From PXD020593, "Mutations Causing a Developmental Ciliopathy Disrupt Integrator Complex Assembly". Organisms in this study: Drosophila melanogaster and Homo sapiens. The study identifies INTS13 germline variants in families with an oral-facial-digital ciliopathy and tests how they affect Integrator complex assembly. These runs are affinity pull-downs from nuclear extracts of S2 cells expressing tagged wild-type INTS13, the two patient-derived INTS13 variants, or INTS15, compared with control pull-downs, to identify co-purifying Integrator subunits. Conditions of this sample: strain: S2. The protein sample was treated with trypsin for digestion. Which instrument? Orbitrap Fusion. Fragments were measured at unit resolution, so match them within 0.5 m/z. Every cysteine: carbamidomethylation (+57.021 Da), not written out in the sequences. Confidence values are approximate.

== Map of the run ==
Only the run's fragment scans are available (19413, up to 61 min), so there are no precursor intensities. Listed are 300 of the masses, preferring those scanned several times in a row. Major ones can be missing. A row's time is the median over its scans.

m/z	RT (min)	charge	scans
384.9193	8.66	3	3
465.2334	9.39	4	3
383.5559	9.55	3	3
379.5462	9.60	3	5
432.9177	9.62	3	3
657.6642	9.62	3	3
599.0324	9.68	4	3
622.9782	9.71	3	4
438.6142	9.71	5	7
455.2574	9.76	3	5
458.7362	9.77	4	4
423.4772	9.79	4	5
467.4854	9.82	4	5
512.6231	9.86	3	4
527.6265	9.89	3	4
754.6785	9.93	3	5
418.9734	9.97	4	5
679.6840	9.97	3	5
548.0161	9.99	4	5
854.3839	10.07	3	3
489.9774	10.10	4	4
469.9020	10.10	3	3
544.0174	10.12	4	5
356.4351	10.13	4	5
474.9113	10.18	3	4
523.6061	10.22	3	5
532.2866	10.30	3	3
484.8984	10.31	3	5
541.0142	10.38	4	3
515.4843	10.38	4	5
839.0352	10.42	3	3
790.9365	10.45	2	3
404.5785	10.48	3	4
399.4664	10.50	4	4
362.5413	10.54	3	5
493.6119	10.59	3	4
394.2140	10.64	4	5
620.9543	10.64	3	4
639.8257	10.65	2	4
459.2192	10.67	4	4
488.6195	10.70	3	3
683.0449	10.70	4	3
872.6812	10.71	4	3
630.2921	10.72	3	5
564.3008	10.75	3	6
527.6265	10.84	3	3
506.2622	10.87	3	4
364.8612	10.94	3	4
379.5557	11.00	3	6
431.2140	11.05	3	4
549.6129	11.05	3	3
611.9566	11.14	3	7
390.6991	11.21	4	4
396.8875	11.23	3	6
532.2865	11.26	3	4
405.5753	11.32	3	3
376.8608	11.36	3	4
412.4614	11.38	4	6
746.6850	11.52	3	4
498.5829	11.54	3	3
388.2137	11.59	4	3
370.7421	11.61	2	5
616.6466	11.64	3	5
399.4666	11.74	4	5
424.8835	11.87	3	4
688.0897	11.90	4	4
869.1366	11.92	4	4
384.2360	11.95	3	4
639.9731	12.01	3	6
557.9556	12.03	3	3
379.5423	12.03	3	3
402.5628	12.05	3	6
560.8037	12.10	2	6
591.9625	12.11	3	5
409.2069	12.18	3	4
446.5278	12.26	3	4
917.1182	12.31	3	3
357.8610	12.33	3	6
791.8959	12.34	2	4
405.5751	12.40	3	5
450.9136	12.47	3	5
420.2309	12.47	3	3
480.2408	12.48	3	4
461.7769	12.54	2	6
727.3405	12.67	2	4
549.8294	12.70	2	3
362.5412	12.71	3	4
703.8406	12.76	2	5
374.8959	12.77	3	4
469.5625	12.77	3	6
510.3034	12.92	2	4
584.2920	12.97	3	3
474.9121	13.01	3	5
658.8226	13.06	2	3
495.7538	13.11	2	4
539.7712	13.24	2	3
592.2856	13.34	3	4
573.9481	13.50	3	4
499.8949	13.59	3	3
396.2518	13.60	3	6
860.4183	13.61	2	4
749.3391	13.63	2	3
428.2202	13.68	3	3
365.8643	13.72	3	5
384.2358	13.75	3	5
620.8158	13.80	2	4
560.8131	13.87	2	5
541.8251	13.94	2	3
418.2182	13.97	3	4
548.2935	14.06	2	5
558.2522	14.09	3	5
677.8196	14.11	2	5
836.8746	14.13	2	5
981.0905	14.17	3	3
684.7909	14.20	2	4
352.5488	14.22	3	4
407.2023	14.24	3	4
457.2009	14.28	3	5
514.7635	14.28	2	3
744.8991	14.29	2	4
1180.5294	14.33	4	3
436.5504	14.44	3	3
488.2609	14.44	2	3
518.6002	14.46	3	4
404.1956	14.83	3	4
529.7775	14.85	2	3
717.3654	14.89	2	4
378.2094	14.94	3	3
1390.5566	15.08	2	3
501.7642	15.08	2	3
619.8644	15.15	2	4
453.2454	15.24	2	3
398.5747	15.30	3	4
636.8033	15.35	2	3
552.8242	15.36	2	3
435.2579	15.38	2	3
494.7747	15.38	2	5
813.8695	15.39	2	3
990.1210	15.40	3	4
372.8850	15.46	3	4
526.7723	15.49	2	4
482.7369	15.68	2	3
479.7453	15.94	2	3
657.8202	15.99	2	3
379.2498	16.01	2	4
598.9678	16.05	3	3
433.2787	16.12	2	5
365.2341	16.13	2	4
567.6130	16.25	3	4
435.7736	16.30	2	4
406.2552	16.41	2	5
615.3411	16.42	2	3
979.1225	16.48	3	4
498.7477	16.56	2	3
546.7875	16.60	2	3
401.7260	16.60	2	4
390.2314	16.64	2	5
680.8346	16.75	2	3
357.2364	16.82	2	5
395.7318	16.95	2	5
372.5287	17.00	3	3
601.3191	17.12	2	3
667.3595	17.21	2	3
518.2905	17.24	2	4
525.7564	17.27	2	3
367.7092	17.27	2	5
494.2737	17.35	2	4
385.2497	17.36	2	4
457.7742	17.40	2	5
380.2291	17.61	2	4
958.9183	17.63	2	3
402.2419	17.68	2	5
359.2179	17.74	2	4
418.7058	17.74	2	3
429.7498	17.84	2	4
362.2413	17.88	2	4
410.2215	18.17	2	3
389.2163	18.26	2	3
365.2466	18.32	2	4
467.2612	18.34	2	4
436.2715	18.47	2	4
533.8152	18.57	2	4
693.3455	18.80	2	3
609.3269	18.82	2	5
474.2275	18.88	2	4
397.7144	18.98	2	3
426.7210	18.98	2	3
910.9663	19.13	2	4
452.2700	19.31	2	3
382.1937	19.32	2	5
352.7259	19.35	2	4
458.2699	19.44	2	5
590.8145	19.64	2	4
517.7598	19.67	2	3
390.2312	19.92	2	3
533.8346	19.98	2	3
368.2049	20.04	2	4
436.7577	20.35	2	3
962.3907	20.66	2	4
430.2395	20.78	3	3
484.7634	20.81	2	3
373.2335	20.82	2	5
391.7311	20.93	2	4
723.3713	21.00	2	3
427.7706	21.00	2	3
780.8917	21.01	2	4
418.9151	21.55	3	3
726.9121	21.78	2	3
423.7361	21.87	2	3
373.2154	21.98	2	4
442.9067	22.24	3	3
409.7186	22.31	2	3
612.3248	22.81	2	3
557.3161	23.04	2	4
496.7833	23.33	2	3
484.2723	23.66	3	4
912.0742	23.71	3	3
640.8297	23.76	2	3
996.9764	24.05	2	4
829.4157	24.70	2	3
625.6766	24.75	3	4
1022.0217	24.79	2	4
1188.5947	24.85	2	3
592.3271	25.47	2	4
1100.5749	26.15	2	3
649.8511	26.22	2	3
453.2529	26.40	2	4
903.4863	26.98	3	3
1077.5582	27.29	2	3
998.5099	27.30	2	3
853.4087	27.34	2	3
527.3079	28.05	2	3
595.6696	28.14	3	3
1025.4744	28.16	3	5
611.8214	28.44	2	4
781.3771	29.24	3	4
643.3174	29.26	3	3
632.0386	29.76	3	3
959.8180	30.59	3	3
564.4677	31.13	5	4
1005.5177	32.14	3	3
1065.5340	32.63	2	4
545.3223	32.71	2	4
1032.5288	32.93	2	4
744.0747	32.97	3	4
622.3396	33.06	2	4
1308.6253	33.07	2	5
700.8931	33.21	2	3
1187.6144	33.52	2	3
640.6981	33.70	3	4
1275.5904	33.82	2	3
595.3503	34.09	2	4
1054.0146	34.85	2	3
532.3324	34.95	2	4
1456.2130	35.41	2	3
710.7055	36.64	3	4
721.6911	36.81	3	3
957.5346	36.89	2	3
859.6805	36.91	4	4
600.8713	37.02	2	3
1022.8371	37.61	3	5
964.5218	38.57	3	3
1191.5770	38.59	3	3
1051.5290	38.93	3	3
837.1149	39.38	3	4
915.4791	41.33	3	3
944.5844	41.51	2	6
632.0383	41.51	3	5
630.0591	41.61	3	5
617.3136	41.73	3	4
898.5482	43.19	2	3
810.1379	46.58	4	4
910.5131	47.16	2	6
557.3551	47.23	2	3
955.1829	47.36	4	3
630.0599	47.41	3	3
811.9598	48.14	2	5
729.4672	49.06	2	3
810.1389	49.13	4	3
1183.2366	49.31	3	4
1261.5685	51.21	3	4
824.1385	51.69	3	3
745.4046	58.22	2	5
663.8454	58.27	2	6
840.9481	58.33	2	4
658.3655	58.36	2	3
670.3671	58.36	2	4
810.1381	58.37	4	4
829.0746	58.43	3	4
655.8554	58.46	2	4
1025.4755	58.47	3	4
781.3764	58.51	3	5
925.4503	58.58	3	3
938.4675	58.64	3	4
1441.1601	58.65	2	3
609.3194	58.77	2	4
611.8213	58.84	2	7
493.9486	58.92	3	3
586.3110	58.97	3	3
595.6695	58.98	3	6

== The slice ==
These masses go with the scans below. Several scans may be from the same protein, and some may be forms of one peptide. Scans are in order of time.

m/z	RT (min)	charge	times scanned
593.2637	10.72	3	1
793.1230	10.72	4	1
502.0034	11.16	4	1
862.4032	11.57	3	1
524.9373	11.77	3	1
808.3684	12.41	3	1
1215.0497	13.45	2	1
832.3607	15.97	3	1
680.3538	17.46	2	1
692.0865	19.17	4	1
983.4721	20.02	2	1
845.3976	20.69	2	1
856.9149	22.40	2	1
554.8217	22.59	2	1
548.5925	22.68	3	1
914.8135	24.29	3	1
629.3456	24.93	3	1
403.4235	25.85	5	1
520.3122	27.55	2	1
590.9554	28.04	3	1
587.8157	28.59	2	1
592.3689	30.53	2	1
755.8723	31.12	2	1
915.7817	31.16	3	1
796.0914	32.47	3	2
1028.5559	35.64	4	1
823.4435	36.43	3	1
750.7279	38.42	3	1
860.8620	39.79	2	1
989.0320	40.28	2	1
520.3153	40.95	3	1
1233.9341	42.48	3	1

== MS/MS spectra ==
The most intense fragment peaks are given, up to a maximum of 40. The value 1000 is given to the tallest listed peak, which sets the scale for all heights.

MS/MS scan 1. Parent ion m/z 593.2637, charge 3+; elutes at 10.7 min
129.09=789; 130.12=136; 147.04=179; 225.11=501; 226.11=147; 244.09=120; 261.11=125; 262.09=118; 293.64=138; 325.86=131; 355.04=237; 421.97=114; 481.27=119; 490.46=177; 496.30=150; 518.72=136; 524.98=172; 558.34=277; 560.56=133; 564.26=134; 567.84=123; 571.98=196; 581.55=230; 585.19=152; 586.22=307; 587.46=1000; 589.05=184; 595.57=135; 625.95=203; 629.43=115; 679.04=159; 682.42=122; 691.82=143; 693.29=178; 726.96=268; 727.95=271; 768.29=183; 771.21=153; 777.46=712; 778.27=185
Call: SHTGERPFGCQVCDK (90%)
Protein: LD35215p (Dmel\CG2129, Q9W3J4)
Identified fragments: {"129.09": "y1-18", "147.04": "y1", "225.11": "b2", "244.09": "y2-18", "261.11": "y4(2+)", "518.72": "y13(3+)", "587.46": "parent-18(3+)", "629.43": "b11(2+)", "679.04": "b12(2+)", "726.96": "y12(2+)", "777.46": "y13(2+)"}

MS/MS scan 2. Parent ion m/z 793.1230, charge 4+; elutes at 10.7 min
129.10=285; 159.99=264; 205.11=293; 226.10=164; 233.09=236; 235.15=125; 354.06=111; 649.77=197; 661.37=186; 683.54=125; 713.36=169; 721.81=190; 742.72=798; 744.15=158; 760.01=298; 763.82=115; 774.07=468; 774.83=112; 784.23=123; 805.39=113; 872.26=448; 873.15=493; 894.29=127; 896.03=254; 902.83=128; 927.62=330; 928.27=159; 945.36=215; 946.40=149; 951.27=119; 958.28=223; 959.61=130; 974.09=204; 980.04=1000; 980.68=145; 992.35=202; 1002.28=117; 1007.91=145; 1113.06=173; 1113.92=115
Call: MTSGSKPQQPQQQPVPHPSASNSSASGM[Oxidation]SSK (90%)
Protein: Cyclin-T (CycT, O96433)
Identified fragments: {"129.10": "y1-18", "205.11": "a2", "233.09": "b2", "649.77": "b12(2+)", "661.37": "a7 or y20-18(3+)", "683.54": "y7", "742.72": "y22(3+)", "774.07": "y16(2+)", "872.26": "y18(2+)", "902.83": "y26(3+)", "927.62": "y19-18(2+) or b9-18", "945.36": "b9", "946.40": "b9 13C", "980.04": "y29(3+)", "1113.06": "y22(2+)"}

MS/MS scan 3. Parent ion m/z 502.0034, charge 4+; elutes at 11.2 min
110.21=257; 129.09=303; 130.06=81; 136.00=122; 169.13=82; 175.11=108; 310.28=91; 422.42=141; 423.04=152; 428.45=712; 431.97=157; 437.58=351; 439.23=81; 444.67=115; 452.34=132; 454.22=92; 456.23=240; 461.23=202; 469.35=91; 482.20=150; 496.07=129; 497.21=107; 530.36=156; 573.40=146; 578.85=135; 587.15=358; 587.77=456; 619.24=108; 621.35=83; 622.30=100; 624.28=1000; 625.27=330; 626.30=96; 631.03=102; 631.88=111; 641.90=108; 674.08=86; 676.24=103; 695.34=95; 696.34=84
Call: RPPMHGPDGNNHAPAPLAR (99%)
Protein: YTH domain-containing family protein (Ythdf, Q9VBZ5)
Identified fragments: {"129.09": "a1", "175.11": "y1", "310.28": "b5(2+)", "437.58": "b12(3+)", "439.23": "y4-17", "444.67": "b8(2+)", "454.22": "a4", "456.23": "y4", "482.20": "b4", "530.36": "b10(2+)", "587.15": "b11(2+)", "619.24": "b5", "624.28": "y6", "625.27": "y6 13C", "676.24": "b6", "695.34": "y7"}

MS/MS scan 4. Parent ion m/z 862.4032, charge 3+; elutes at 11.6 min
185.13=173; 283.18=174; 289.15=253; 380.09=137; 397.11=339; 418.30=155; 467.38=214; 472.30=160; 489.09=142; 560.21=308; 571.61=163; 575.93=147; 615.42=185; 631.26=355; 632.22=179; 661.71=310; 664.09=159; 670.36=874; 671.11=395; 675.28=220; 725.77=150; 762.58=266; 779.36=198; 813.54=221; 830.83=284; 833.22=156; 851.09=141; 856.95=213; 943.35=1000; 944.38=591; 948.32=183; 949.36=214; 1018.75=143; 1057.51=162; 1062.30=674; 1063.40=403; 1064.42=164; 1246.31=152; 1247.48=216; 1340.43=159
Call: RSASTATGTDNPSPANNPSQAAAEGGR (99%)
Protein: E3 ubiquitin-protein ligase Iruka (Iru, Q9VHI7)
Identified fragments: {"289.15": "y3", "380.09": "y8(2+)", "418.30": "y4", "489.09": "y5", "560.21": "y6", "631.26": "y7", "632.22": "y7 13C", "670.36": "y14(2+)", "675.28": "b7", "762.58": "y16(2+)", "833.22": "b9", "943.35": "y10", "944.38": "y10 13C", "948.32": "b10", "1057.51": "y11", "1062.30": "b11", "1063.40": "b11 13C", "1246.31": "b13"}

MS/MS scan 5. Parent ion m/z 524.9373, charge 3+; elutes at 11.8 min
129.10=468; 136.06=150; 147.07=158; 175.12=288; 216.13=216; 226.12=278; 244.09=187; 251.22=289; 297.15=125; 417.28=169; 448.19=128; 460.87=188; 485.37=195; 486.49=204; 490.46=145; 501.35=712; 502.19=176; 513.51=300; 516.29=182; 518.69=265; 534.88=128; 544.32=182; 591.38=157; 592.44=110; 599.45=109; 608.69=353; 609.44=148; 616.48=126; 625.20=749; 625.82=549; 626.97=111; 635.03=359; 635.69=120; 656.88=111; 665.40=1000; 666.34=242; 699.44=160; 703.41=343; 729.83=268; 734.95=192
Call: NELEDRDSLPTKR (99%)
Protein: LD45860p (REG, Q9V3P3)
Identified fragments: {"175.12": "y1", "216.13": "a2", "226.12": "b2-18", "244.09": "b2", "251.22": "y4(2+)", "501.35": "y4", "502.19": "y4 13C", "544.32": "y9(2+)", "608.69": "y10(2+)", "635.69": "b11(2+)", "665.40": "y11(2+)", "729.83": "y12(2+)"}

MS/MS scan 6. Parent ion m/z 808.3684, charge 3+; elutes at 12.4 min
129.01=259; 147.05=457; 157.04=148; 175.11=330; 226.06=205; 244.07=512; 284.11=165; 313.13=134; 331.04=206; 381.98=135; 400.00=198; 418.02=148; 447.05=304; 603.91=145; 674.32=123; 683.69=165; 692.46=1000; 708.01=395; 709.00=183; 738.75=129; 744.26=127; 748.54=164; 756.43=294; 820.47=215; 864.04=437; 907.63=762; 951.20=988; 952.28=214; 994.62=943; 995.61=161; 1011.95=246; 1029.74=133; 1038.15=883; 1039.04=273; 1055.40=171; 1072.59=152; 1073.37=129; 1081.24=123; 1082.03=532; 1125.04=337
Call: SSSSSSSSSQQPGRPSMPVDYHK (99%)
Protein: Cyclin-T (CycT, O96433)
Identified fragments: {"129.01": "y1-18", "147.05": "y1", "157.04": "b2-18", "175.11": "b2", "244.07": "b3-18", "284.11": "y2", "331.04": "b4-18 or y5(2+)", "418.02": "b5-18", "447.05": "y3", "692.46": "y12(2+)", "756.43": "y13(2+)", "820.47": "y14(2+)", "864.04": "y15(2+)", "907.63": "y16(2+)", "951.20": "y17(2+)", "994.62": "y18(2+)", "1038.15": "y19(2+)", "1055.40": "y9-18", "1072.59": "y20-18(2+)", "1125.04": "y21(2+)"}

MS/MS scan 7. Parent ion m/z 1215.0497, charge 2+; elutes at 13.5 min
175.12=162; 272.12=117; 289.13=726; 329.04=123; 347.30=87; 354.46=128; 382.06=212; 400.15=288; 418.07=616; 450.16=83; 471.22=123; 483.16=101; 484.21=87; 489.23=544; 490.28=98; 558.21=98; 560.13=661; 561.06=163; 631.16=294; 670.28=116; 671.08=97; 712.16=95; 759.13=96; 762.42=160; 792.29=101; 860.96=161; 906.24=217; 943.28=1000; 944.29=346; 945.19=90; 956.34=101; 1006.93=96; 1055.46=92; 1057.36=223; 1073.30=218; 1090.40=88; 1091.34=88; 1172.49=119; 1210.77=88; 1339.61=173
Relative to scan 4, this peptide measures about 156.10 Da lighter. The peaks in common include that scan's y3, y5, y6, y7, y10, y11, y14(2+) and y16(2+). Shifted by that mass: that scan's b10 to 792.29 (b9 here), b11 to 906.24 (b10 here), b13 to 1090.40 (b12 here).
Call: SASTATGTDNPSPANNPSQAAAEGGR (99%)
Protein: E3 ubiquitin-protein ligase Iruka (Iru, Q9VHI7)
Identified fragments: {"175.12": "y1", "289.13": "y3", "329.04": "b4-18", "400.15": "b5-18 or y4-18", "418.07": "y4 or b5", "489.23": "y5", "490.28": "y5 13C", "558.21": "b7-18", "560.13": "y6", "561.06": "y6 13C", "631.16": "y7", "670.28": "y14(2+)", "759.13": "y8", "762.42": "y16(2+)", "792.29": "b9", "906.24": "b10", "943.28": "y10", "944.29": "y10 13C", "956.34": "y20(2+)", "1057.36": "y11", "1073.30": "b12-17", "1090.40": "b12", "1339.61": "y14"}

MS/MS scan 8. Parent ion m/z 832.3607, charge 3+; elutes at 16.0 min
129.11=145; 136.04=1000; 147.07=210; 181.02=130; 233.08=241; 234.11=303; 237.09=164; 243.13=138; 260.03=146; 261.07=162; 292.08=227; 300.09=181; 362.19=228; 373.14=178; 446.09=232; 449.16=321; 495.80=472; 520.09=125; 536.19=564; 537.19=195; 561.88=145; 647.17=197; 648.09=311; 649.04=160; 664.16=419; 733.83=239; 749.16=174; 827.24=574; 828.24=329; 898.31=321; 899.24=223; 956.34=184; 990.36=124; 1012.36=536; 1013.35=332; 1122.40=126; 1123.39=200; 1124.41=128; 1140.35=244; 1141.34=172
Call: SDPYGQTGGSGNAYQNAYQSSGASK (99%)
Protein: Protein lingerer (lig, Q86S05)
Identified fragments: {"129.11": "y1-18", "136.04": "imm Y", "147.07": "y1", "234.11": "y2", "300.09": "b3", "362.19": "y4", "449.16": "y5", "520.09": "b5", "536.19": "y6", "537.19": "y6 13C", "647.17": "y7-17", "648.09": "b6", "649.04": "b6 13C", "664.16": "y7", "749.16": "b7", "827.24": "y8", "828.24": "y8 13C", "898.31": "y9", "899.24": "y9 13C", "990.36": "b11-17", "1012.36": "y10", "1013.35": "y10 13C", "1122.40": "y11-18 or b23-18(2+)", "1123.39": "y11-17", "1124.41": "y11-17 13C", "1140.35": "y11", "1141.34": "y11 13C"}

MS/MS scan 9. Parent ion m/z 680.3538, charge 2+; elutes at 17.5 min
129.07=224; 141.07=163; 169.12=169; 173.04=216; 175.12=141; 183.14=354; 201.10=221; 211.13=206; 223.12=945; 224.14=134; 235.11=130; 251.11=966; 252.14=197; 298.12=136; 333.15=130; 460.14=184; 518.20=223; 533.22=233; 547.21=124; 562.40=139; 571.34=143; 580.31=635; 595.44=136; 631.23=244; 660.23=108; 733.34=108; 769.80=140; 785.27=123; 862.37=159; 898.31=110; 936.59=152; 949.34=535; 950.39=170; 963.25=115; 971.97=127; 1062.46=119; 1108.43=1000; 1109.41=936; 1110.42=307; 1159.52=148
Call: AEPLSTTLSPSEK (99%)
Protein: RE13646p (PNKP, Q8MZ20)
Identified fragments: {"129.07": "y1-18", "173.04": "a2", "201.10": "b2", "298.12": "b3", "460.14": "y4", "547.21": "y5", "580.31": "y11(2+)", "660.23": "y6", "862.37": "y8", "949.34": "y9", "950.39": "y9 13C", "1062.46": "y10", "1159.52": "y11"}

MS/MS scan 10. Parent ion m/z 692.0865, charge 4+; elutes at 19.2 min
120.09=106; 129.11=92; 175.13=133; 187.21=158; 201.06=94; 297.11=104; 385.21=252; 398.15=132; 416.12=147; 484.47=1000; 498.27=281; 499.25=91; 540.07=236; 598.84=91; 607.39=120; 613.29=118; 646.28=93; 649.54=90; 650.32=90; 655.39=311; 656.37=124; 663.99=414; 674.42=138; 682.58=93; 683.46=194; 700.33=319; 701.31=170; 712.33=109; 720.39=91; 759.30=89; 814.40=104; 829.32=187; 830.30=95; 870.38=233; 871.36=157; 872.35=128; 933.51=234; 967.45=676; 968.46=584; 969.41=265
Call: REEQKPETTNLPPDDDAESDLPIR (99%)
Protein: LD06557p (mip40, Q7K159)
Identified fragments: {"129.11": "a1", "175.13": "y1", "385.21": "y3", "398.15": "b3-17", "498.27": "y4", "499.25": "y4 13C", "607.39": "b10(2+)", "613.29": "y5", "646.28": "b17(3+)", "663.99": "b11(2+)", "700.33": "y6", "701.31": "y6 13C", "712.33": "b12(2+)", "720.39": "y13(2+)", "829.32": "y7", "830.30": "y7 13C", "870.38": "y23(3+)", "933.51": "b16(2+)"}

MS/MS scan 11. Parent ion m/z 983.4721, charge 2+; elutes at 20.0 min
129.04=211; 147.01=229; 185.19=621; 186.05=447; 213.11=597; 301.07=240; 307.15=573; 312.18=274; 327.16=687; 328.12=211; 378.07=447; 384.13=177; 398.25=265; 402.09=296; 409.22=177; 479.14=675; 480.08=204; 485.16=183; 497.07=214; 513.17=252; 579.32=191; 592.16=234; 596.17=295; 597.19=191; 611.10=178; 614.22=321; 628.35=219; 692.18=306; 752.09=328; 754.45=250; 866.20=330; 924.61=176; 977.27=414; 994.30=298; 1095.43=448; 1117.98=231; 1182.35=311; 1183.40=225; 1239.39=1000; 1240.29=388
Call: IVNADTLGSTQNCLTACK (99%)
Protein: RE13646p (PNKP, Q8MZ20)
Identified fragments: {"129.04": "y1-18", "147.01": "y1", "185.19": "a2", "213.11": "b2", "307.15": "y2", "327.16": "b3", "378.07": "y3", "398.25": "b4", "479.14": "y4", "480.08": "y4 13C", "485.16": "a5", "513.17": "b5", "592.16": "y5", "596.17": "b6-18", "614.22": "b6", "752.09": "y6", "866.20": "y7", "994.30": "y8", "1095.43": "y9", "1182.35": "y10", "1183.40": "y10 13C", "1239.39": "y11", "1240.29": "y11 13C"}

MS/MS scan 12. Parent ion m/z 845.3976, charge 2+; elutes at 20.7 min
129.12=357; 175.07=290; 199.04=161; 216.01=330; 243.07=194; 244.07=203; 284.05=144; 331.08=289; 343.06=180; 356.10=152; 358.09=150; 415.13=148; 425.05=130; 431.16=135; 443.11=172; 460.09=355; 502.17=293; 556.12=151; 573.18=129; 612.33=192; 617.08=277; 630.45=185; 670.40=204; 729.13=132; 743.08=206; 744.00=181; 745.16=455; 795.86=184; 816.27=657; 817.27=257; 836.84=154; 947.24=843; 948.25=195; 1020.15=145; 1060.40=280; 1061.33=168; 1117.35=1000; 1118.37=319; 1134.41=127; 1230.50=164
Call: SQDELGLMAQDAQQR (99%)
Protein: Longitudinals lacking protein, isoforms A/B/D/L (lola, Q7KQZ4)
Identified fragments: {"175.07": "y1", "199.04": "b2-17", "216.01": "b2", "331.08": "b3", "431.16": "y3", "443.11": "b4-17", "460.09": "b4", "502.17": "y4", "556.12": "b5-17", "573.18": "b5", "612.33": "b6-18", "617.08": "y5", "743.08": "b7", "745.16": "y6", "816.27": "y7", "817.27": "y7 13C", "947.24": "y8", "948.25": "y8 13C", "1060.40": "y9", "1061.33": "y9 13C", "1117.35": "y10", "1118.37": "y10 13C", "1230.50": "y11"}

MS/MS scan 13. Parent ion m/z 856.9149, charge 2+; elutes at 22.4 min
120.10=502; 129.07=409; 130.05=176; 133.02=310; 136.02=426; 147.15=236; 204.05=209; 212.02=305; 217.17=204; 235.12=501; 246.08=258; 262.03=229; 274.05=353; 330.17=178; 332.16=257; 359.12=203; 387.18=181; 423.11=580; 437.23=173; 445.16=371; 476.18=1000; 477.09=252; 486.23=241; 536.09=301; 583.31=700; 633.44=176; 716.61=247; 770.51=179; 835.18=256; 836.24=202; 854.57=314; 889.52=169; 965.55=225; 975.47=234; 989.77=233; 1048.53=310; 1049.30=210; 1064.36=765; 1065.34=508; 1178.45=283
Call: VYCLITQTEEPMTK (90%)
Protein: Cleavage and polyadenylation specificity factor subunit 1 (Cpsf160, Q9V726)
Identified fragments: {"129.07": "y1-18", "136.02": "imm Y", "147.15": "y1", "235.12": "a2", "423.11": "b3", "476.18": "y4", "477.09": "y4 13C", "536.09": "b4", "835.18": "y7", "1064.36": "y9", "1065.34": "y9 13C"}

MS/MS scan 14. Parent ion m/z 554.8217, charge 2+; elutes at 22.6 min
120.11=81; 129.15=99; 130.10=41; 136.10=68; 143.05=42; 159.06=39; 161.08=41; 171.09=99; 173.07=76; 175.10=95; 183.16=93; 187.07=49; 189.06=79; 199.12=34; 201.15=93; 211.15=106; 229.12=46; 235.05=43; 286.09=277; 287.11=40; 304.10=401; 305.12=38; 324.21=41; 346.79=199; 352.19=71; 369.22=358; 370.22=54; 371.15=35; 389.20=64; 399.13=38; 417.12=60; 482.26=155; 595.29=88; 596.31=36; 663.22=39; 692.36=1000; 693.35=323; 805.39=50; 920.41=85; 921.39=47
Call: STDLPIIPPR (99%)
Protein: LD06557p (mip40, Q7K159)
Identified fragments: {"161.08": "a2", "171.09": "b2-18", "175.10": "y1", "189.06": "b2", "286.09": "b3-18", "304.10": "b3", "346.79": "y6(2+)", "352.19": "y3-17", "369.22": "y3", "370.22": "y3 13C", "389.20": "a4", "399.13": "b4-18", "417.12": "b4", "482.26": "y4", "595.29": "y5", "596.31": "y5 13C", "692.36": "y6", "693.35": "y6 13C", "805.39": "y7", "920.41": "y8", "921.39": "y8 13C"}

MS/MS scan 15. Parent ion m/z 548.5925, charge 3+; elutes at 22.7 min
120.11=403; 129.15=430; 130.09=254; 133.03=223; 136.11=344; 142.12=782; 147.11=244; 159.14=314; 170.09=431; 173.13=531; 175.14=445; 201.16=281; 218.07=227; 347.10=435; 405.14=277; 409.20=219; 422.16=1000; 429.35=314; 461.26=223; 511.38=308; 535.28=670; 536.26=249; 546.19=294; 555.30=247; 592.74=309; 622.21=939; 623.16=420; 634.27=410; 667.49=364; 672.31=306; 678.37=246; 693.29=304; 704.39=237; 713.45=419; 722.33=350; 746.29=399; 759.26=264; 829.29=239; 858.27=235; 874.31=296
Call: CGEIYFQSLHSFR (99%)
Protein: LD35215p (Dmel\CG2129, Q9W3J4)
Identified fragments: {"120.11": "imm F", "133.03": "a1", "136.11": "imm Y", "175.14": "y1", "218.07": "b2", "347.10": "b3", "409.20": "y3", "511.38": "y8(2+)", "546.19": "y4", "592.74": "y9(2+)", "746.29": "y6", "874.31": "y7"}

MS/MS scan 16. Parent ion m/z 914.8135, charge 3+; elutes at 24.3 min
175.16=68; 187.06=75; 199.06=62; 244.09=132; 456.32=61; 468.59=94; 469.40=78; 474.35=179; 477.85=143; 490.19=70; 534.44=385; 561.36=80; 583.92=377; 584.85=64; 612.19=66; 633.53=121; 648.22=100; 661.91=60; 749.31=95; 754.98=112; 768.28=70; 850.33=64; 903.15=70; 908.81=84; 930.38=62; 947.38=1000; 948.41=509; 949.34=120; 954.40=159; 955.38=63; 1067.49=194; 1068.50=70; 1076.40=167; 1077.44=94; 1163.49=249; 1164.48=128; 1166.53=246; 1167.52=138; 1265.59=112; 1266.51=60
Call: SRPGQLESVLVVGEGASEPTTSATTLR (99%)
Protein: choline-phosphate cytidylyltransferase (Pcyt1, Q7K4C7)
Identified fragments: {"175.16": "y1", "244.09": "b2", "474.35": "y9(2+)", "477.85": "b9(2+)", "490.19": "y4", "534.44": "b10(2+)", "561.36": "y5", "583.92": "b11(2+)", "633.53": "b12(2+)", "648.22": "y6", "661.91": "b13(2+)", "749.31": "y7", "754.98": "b15(2+)", "768.28": "b7", "850.33": "y8", "908.81": "parent-18(3+)", "930.38": "y9-17", "947.38": "y9", "948.41": "y9 13C", "954.40": "b9", "955.38": "b9 13C", "1067.49": "b10", "1068.50": "b10 13C", "1076.40": "y10", "1077.44": "y10 13C", "1163.49": "y11", "1164.48": "y11 13C", "1166.53": "b11", "1167.52": "b11 13C", "1265.59": "b12", "1266.51": "b12 13C"}

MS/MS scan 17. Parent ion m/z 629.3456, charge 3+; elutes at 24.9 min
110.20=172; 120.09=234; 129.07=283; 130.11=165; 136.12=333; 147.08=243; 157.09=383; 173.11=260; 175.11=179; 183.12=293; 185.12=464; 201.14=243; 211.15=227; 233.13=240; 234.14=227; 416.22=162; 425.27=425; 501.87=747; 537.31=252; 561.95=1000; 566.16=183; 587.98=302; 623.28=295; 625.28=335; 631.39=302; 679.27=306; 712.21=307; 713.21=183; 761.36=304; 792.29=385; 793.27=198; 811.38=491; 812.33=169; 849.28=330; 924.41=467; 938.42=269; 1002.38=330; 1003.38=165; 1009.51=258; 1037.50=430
Call: LRGEILELIHSPYMSK (99%)
Protein: Zinc finger protein ZIPIC (ZIPIC, Q9VAB8)
Identified fragments: {"129.07": "y1-18", "136.12": "imm Y", "147.08": "y1", "183.12": "y3(2+)", "425.27": "y7(2+)", "587.98": "b10(2+)", "623.28": "parent-18(3+)", "625.28": "y5", "631.39": "b11(2+)", "712.21": "y6", "713.21": "y6 13C", "761.36": "b13(2+)", "811.38": "b7", "812.33": "b7 13C", "849.28": "y7", "924.41": "b8", "1037.50": "b9"}

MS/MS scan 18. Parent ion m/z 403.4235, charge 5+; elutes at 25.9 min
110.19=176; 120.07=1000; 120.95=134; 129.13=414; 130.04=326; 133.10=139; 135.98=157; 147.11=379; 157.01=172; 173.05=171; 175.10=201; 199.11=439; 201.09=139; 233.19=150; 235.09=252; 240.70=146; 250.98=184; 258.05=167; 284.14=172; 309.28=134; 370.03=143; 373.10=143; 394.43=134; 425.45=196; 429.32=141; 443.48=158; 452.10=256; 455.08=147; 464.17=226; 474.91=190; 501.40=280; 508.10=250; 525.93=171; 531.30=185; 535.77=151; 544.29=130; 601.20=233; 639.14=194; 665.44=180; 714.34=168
Call: LLSPCLHMLPHLHFGLK (99%)
Protein: Lysine--tRNA ligase (LysRS, Q8SXM8)
Identified fragments: {"110.19": "imm H", "120.07": "imm F", "129.13": "y1-18", "147.11": "y1", "199.11": "a2", "464.17": "y4", "474.91": "y8(2+)", "531.30": "y9(2+)", "601.20": "y5", "665.44": "y11(2+)", "714.34": "y6"}

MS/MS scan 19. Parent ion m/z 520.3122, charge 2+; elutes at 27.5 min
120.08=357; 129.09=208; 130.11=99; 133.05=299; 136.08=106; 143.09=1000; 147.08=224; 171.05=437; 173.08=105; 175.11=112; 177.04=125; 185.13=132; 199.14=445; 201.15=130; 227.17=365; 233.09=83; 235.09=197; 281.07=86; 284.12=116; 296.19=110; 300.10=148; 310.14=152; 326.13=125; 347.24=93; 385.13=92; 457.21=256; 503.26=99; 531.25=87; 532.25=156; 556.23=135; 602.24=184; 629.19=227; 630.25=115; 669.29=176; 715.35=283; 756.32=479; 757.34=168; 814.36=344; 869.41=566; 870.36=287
Call: AVLSLVFYK (99%)
Protein: histone acetyltransferase (Gcn5, O76216)
Identified fragments: {"120.08": "imm F", "129.09": "y1-18", "136.08": "imm Y", "143.09": "a2", "147.08": "y1", "171.05": "b2", "284.12": "b3", "310.14": "y2", "457.21": "y3", "556.23": "y4", "669.29": "y5", "756.32": "y6", "757.34": "y6 13C", "869.41": "y7", "870.36": "y7 13C"}

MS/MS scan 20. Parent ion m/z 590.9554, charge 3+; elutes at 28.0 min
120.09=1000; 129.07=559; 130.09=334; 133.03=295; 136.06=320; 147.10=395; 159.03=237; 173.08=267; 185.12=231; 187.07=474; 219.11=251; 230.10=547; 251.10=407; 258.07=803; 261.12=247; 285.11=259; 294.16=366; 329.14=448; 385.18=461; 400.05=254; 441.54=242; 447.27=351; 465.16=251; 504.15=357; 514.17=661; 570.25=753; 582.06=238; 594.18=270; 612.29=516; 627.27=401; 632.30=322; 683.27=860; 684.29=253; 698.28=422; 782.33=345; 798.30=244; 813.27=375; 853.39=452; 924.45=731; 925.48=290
Call: HLLTFADCDAIGYFK (99%)
Protein: histone acetyltransferase (Gcn5, O76216)
Identified fragments: {"120.09": "imm F", "129.07": "y1-18", "136.06": "imm Y", "147.10": "y1", "251.10": "b2", "294.16": "y2", "400.05": "b7(2+)", "465.16": "b4", "514.17": "y4", "594.18": "b5-18", "612.29": "b5", "627.27": "y5", "683.27": "b6", "684.29": "b6 13C", "698.28": "y6", "798.30": "b7", "813.27": "y7 or b14(2+)"}

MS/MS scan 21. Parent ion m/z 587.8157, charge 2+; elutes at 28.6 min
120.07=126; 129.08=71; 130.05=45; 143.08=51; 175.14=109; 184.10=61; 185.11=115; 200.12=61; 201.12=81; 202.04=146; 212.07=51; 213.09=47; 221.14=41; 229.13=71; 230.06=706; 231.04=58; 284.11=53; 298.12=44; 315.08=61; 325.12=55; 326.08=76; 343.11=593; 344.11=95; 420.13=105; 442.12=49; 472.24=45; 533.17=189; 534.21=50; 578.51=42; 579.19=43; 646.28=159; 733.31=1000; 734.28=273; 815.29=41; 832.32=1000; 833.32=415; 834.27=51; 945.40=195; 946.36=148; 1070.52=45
Call: NDIVSLLNMR (99%)
Protein: E3 ubiquitin-protein ligase Iruka (Iru, Q9VHI7)
Identified fragments: {"175.14": "y1", "202.04": "a2", "212.07": "b2-18", "230.06": "b2", "315.08": "a3", "325.12": "b3-18", "326.08": "b3-17", "343.11": "b3", "420.13": "y3", "442.12": "b4", "533.17": "y4", "534.21": "y4 13C", "646.28": "y5", "733.31": "y6", "734.28": "y6 13C", "815.29": "y7-17", "832.32": "y7", "833.32": "y7 13C", "945.40": "y8", "946.36": "y8 13C"}

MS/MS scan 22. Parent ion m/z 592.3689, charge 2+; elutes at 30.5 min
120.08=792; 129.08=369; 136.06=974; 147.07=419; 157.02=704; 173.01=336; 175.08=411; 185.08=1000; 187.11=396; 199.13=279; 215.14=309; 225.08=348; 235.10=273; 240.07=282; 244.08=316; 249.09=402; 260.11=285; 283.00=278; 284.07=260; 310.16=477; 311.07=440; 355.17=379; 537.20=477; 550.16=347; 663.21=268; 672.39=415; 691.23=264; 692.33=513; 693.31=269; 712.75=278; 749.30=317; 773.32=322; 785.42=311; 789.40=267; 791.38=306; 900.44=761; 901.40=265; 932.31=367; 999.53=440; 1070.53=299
Call: LAVDLAEVIIK (99%)
Protein: Transcription-associated protein 1 (Nipped-A, Q8I8U7)
Identified fragments: {"129.08": "y1-18", "147.07": "y1", "157.02": "a2", "185.08": "b2", "260.11": "y2", "355.17": "y3-18", "672.39": "y6", "785.42": "y7", "900.44": "y8", "901.40": "y8 13C", "999.53": "y9", "1070.53": "y10"}

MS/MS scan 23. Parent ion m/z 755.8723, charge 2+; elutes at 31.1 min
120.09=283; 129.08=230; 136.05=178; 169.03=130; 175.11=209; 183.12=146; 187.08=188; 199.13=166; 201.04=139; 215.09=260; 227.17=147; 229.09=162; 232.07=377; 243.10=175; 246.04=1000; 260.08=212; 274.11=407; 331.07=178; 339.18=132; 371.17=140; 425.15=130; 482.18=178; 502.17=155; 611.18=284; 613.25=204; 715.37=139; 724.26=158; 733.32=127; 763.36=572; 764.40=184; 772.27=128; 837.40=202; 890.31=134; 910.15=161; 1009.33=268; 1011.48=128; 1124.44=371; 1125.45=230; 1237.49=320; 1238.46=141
Call: CIIDGDLIWSYR (99%)
Protein: Cleavage and polyadenylation specificity factor subunit 1 (Cpsf160, Q9V726)
Identified fragments: {"136.05": "imm Y", "175.11": "y1", "246.04": "a2", "274.11": "b2", "425.15": "y3", "502.17": "b4", "611.18": "y4", "724.26": "y5", "837.40": "y6", "1009.33": "y8", "1124.44": "y9", "1125.45": "y9 13C", "1237.49": "y10", "1238.46": "y10 13C"}

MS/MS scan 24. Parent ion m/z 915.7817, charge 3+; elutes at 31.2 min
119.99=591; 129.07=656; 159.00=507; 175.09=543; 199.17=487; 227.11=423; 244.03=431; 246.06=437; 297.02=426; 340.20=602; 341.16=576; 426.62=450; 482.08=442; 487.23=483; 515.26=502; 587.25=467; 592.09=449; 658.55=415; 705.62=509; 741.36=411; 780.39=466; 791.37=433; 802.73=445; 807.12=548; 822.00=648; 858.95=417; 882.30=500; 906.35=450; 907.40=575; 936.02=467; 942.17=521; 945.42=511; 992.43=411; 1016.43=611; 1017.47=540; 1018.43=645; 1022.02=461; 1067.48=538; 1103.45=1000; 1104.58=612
Call: no confident match

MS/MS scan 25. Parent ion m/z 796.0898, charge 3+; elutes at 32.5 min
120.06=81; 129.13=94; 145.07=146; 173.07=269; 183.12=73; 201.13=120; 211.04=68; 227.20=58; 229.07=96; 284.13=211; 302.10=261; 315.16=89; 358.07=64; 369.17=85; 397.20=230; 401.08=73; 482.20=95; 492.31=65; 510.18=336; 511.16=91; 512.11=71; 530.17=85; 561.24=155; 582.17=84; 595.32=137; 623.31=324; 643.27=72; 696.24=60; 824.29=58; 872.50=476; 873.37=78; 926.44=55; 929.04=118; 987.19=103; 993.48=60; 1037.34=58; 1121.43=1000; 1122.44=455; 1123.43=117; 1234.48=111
Call: TAEVELPGELLIPLSSHYYVR (99%)
Protein: Transcription-associated protein 1 (Nipped-A, Q8I8U7)
Identified fragments: {"145.07": "a2", "173.07": "b2", "201.13": "b4(2+)", "284.13": "b3-18", "302.10": "b3", "369.17": "y5(2+)", "401.08": "b4", "530.17": "b5", "561.24": "y9(2+)", "582.17": "y15(3+) or y4-18", "643.27": "b6", "824.29": "y6", "872.50": "y15(2+)", "926.44": "b9", "929.04": "y16(2+)", "993.48": "y17(2+)", "1121.43": "y9", "1122.44": "y9 13C", "1234.48": "y10"}

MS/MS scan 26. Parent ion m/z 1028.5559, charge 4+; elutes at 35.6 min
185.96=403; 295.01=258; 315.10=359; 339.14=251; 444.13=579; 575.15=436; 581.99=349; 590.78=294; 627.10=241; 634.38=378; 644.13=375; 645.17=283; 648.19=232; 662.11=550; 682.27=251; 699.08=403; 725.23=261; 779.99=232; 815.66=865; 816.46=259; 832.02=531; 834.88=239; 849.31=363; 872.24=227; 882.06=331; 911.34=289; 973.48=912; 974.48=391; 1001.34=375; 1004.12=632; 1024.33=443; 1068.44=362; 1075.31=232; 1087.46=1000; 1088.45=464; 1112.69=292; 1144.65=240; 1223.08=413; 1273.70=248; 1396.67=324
Call: VPLQQISAETLSISVTPSIFHTVPQGVHMQDIQQLLR (60%); alternatively other (40%)
Protein: Rho GTPase activating protein at 16F, isoform E (RhoGAP16F, X2JCF3), if the peptide is right
Identified fragments: {"590.78": "b11(2+)", "815.66": "y21(3+)", "832.02": "y14(2+)", "849.31": "y22(3+)", "911.34": "y24(3+)", "1024.33": "parent-18(4+)", "1144.65": "y9", "1223.08": "y21(2+)"}

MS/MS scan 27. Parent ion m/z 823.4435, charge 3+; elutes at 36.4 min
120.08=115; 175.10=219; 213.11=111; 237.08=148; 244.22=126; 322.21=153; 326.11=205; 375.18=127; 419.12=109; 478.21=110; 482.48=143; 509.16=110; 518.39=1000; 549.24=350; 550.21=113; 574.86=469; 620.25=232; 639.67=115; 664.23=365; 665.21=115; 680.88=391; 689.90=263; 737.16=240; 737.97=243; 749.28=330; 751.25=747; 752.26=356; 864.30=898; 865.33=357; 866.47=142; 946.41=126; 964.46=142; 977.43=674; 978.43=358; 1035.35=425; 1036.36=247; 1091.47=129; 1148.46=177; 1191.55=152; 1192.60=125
Call: HVLQAAESQAIETLLISDNLFR (99%)
Protein: Protein pelota (pelo, P48612)
Identified fragments: {"120.08": "imm F", "175.10": "y1", "237.08": "b2", "322.21": "y2 or a3", "375.18": "b7(2+)", "419.12": "b8(2+)", "478.21": "b4", "518.39": "b10(2+)", "549.24": "y4 or b5", "574.86": "b11(2+)", "620.25": "b6", "639.67": "b12(2+)", "664.23": "y5", "665.21": "y5 13C", "680.88": "b13-18(2+)", "689.90": "b13(2+)", "749.28": "b7", "751.25": "y6", "752.26": "y6 13C", "864.30": "y7", "865.33": "y7 13C", "946.41": "b9-18", "964.46": "b9", "977.43": "y8", "978.43": "y8 13C", "1035.35": "b10", "1036.36": "b10 13C", "1148.46": "b11", "1191.55": "y10", "1192.60": "y10 13C"}

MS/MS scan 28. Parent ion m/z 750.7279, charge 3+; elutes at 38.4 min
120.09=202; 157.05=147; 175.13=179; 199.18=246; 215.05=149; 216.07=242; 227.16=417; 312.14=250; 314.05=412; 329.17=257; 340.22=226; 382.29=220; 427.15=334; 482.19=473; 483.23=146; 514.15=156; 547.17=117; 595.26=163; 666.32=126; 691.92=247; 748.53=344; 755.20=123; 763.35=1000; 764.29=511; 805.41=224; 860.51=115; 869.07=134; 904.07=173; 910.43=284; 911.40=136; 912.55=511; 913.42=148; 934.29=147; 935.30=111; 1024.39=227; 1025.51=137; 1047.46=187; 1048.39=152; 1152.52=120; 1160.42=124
Call: none found

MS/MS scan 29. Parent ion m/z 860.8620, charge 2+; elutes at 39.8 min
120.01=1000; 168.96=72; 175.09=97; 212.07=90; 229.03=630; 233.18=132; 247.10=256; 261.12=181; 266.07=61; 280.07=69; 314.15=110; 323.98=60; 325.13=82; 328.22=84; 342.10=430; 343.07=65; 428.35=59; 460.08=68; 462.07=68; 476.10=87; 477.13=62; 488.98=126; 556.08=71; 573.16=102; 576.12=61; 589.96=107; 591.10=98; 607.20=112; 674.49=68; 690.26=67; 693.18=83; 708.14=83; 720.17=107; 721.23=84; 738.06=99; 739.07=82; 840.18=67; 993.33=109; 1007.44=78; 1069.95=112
Call: NNIFTFDDDNMFLD (90%)
Protein: E3 ubiquitin-protein ligase Iruka (Iru, Q9VHI7)
Identified fragments: {"120.01": "imm F", "212.07": "b2-17", "229.03": "b2", "247.10": "y2", "314.15": "a3", "323.98": "b3-18", "325.13": "b3-17", "342.10": "b3", "573.16": "b5-17", "720.17": "b6-17"}

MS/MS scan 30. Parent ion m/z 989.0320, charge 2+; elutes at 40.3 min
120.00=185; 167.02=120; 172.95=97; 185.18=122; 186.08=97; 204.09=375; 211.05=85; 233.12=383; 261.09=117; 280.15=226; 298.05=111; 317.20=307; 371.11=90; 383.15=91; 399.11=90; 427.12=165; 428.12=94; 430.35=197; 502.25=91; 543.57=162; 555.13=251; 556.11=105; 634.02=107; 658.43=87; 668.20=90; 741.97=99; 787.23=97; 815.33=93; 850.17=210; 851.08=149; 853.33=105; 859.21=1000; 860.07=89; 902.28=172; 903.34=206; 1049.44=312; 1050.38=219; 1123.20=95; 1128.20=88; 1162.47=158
Call: FIPSIEQLFDEDLLIGK (99%)
Protein: Transcription-associated protein 1 (Nipped-A, Q8I8U7)
Identified fragments: {"204.09": "y2", "233.12": "a2", "261.09": "b2", "317.20": "y3", "427.12": "b4-18", "430.35": "y4", "543.57": "y5", "658.43": "y6", "787.23": "y7 or a7", "815.33": "b7", "859.21": "y15(2+)", "902.28": "y8", "1049.44": "y9", "1050.38": "y9 13C", "1162.47": "y10"}

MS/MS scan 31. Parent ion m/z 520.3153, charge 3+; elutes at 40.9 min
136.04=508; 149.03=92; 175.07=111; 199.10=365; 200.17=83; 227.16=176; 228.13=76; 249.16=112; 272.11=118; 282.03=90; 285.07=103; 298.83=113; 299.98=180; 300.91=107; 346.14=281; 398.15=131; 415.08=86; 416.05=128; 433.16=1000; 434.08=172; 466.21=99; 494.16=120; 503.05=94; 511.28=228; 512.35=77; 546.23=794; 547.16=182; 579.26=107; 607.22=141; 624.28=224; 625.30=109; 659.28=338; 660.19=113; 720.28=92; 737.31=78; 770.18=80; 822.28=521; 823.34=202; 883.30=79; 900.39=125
Call: LLGLNLLYLLSGNR (99%)
Protein: 26S proteasome non-ATPase regulatory subunit 8 (Rpn12, Q9V436)
Identified fragments: {"136.04": "imm Y", "175.07": "y1", "199.10": "a2", "227.16": "b2", "272.11": "y2-17", "346.14": "y3", "415.08": "y4-18", "433.16": "y4", "434.08": "y4 13C", "494.16": "b5-17", "511.28": "b5", "512.35": "b5 13C", "546.23": "y5", "547.16": "y5 13C", "607.22": "b11(2+) or b6-17", "624.28": "b6", "625.30": "b6 13C", "659.28": "y6", "660.19": "y6 13C", "737.31": "b7", "822.28": "y7", "823.34": "y7 13C", "900.39": "b8"}

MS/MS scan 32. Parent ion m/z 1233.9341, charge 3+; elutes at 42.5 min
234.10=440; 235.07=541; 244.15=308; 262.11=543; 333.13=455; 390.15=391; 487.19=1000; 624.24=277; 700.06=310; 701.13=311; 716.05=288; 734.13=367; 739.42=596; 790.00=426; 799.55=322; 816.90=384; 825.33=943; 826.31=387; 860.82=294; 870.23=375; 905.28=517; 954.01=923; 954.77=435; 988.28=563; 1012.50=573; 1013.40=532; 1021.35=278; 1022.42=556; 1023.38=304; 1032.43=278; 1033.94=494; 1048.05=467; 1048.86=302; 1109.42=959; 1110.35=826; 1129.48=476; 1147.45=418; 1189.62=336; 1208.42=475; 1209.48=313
Call: NFAGSSGLDGDSSGATATAASVVAAAAALVSGVELHPHFS (90%)
Protein: Longitudinals lacking protein, isoforms A/B/D/L (lola, Q7KQZ4)
Identified fragments: {"234.10": "a2", "244.15": "y4(2+) or b2-18", "262.11": "b2", "333.13": "b3", "390.15": "y3 or b4", "487.19": "y4", "624.24": "y5", "816.90": "y26(3+)", "860.82": "b20-18(2+)", "870.23": "b20(2+)", "954.01": "b22-18(2+)", "1012.50": "b23(2+)", "1021.35": "b11", "1022.42": "y9", "1023.38": "y9 13C", "1048.05": "b24(2+)", "1109.42": "y10", "1110.35": "y10 13C", "1189.62": "y25(2+)"}

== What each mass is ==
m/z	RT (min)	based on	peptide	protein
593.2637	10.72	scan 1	SHTGERPFGCQVCDK	LD35215p (Q9W3J4)
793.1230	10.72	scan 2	MTSGSKPQQPQQQPVPHPSASNSSASGM[Oxidation]SSK	CycT
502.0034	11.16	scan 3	RPPMHGPDGNNHAPAPLAR	Ythdf
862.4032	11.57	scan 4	RSASTATGTDNPSPANNPSQAAAEGGR	Iru
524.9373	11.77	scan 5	NELEDRDSLPTKR	REG
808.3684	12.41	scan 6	SSSSSSSSSQQPGRPSMPVDYHK	CycT
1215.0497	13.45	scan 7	SASTATGTDNPSPANNPSQAAAEGGR	Iru
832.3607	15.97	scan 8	SDPYGQTGGSGNAYQNAYQSSGASK	lig
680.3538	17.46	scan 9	AEPLSTTLSPSEK	PNKP
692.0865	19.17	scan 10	REEQKPETTNLPPDDDAESDLPIR	mip40
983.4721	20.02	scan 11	IVNADTLGSTQNCLTACK	PNKP
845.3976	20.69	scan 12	SQDELGLMAQDAQQR	lola
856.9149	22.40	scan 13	VYCLITQTEEPMTK	Cpsf160
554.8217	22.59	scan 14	STDLPIIPPR	mip40
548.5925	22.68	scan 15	CGEIYFQSLHSFR	LD35215p (Q9W3J4)
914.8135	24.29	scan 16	SRPGQLESVLVVGEGASEPTTSATTLR	Pcyt1
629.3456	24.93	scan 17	LRGEILELIHSPYMSK	ZIPIC
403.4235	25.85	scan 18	LLSPCLHMLPHLHFGLK	LysRS
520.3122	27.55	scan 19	AVLSLVFYK	Gcn5
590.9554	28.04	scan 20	HLLTFADCDAIGYFK	Gcn5
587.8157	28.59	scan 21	NDIVSLLNMR	Iru
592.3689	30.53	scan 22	LAVDLAEVIIK	Nipped-A
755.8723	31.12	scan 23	CIIDGDLIWSYR	Cpsf160
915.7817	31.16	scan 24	unknown	-
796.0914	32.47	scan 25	TAEVELPGELLIPLSSHYYVR	Nipped-A
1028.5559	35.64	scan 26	VPLQQISAETLSISVTPSIFHTVPQGVHMQDIQQLLR (uncertain)	RhoGAP16F, if the peptide is right
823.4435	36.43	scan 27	HVLQAAESQAIETLLISDNLFR	pelo
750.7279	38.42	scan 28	unknown	-
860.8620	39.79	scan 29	NNIFTFDDDNMFLD	Iru
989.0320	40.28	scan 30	FIPSIEQLFDEDLLIGK	Nipped-A
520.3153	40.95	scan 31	LLGLNLLYLLSGNR	Rpn12
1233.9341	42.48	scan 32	NFAGSSGLDGDSSGATATAASVVAAAAALVSGVELHPHFS	lola

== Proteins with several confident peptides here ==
- Scans 1 and 15: 2 peptides of LD35215p (Dmel\CG2129, Q9W3J4). These scans cover residues 18-30 and 373-387 of its 465 residues.
- Scans 2 and 6: 2 peptides of Cyclin-T (CycT, O96433). These scans cover residues 441-463 and 483-513 of its 1097 residues.
- Scans 4, 7, 21 and 29: 4 peptides of E3 ubiquitin-protein ligase Iruka (Iru, Q9VHI7). These scans cover residues 98-107, 328-354 and 367-380 of its 380 residues.
- Scans 9 and 11: 2 peptides of RE13646p (PNKP, Q8MZ20). These scans cover residues 128-140 and 393-410 of its 523 residues.
- Scans 10 and 14: 2 peptides of LD06557p (mip40, Q7K159). These scans cover residues 19-42 and 196-205 of its 267 residues.
- Scans 12 and 32: 2 peptides of Longitudinals lacking protein, isoforms A/B/D/L (lola, Q7KQZ4). These scans cover residues 437-451 and 748-787 of its 787 residues.
- Scans 13 and 23: 2 peptides of Cleavage and polyadenylation specificity factor subunit 1 (Cpsf160, Q9V726). These scans cover residues 1046-1059 and 1409-1420 of its 1455 residues.
- Scans 19 and 20: 2 peptides of histone acetyltransferase (Gcn5, O76216). These scans cover residues 221-229 and 580-594 of its 813 residues.
- Scans 22, 25 and 30: 3 peptides of Transcription-associated protein 1 (Nipped-A, Q8I8U7). These scans cover residues 341-357, 1936-1946 and 3404-3424 of its 3790 residues.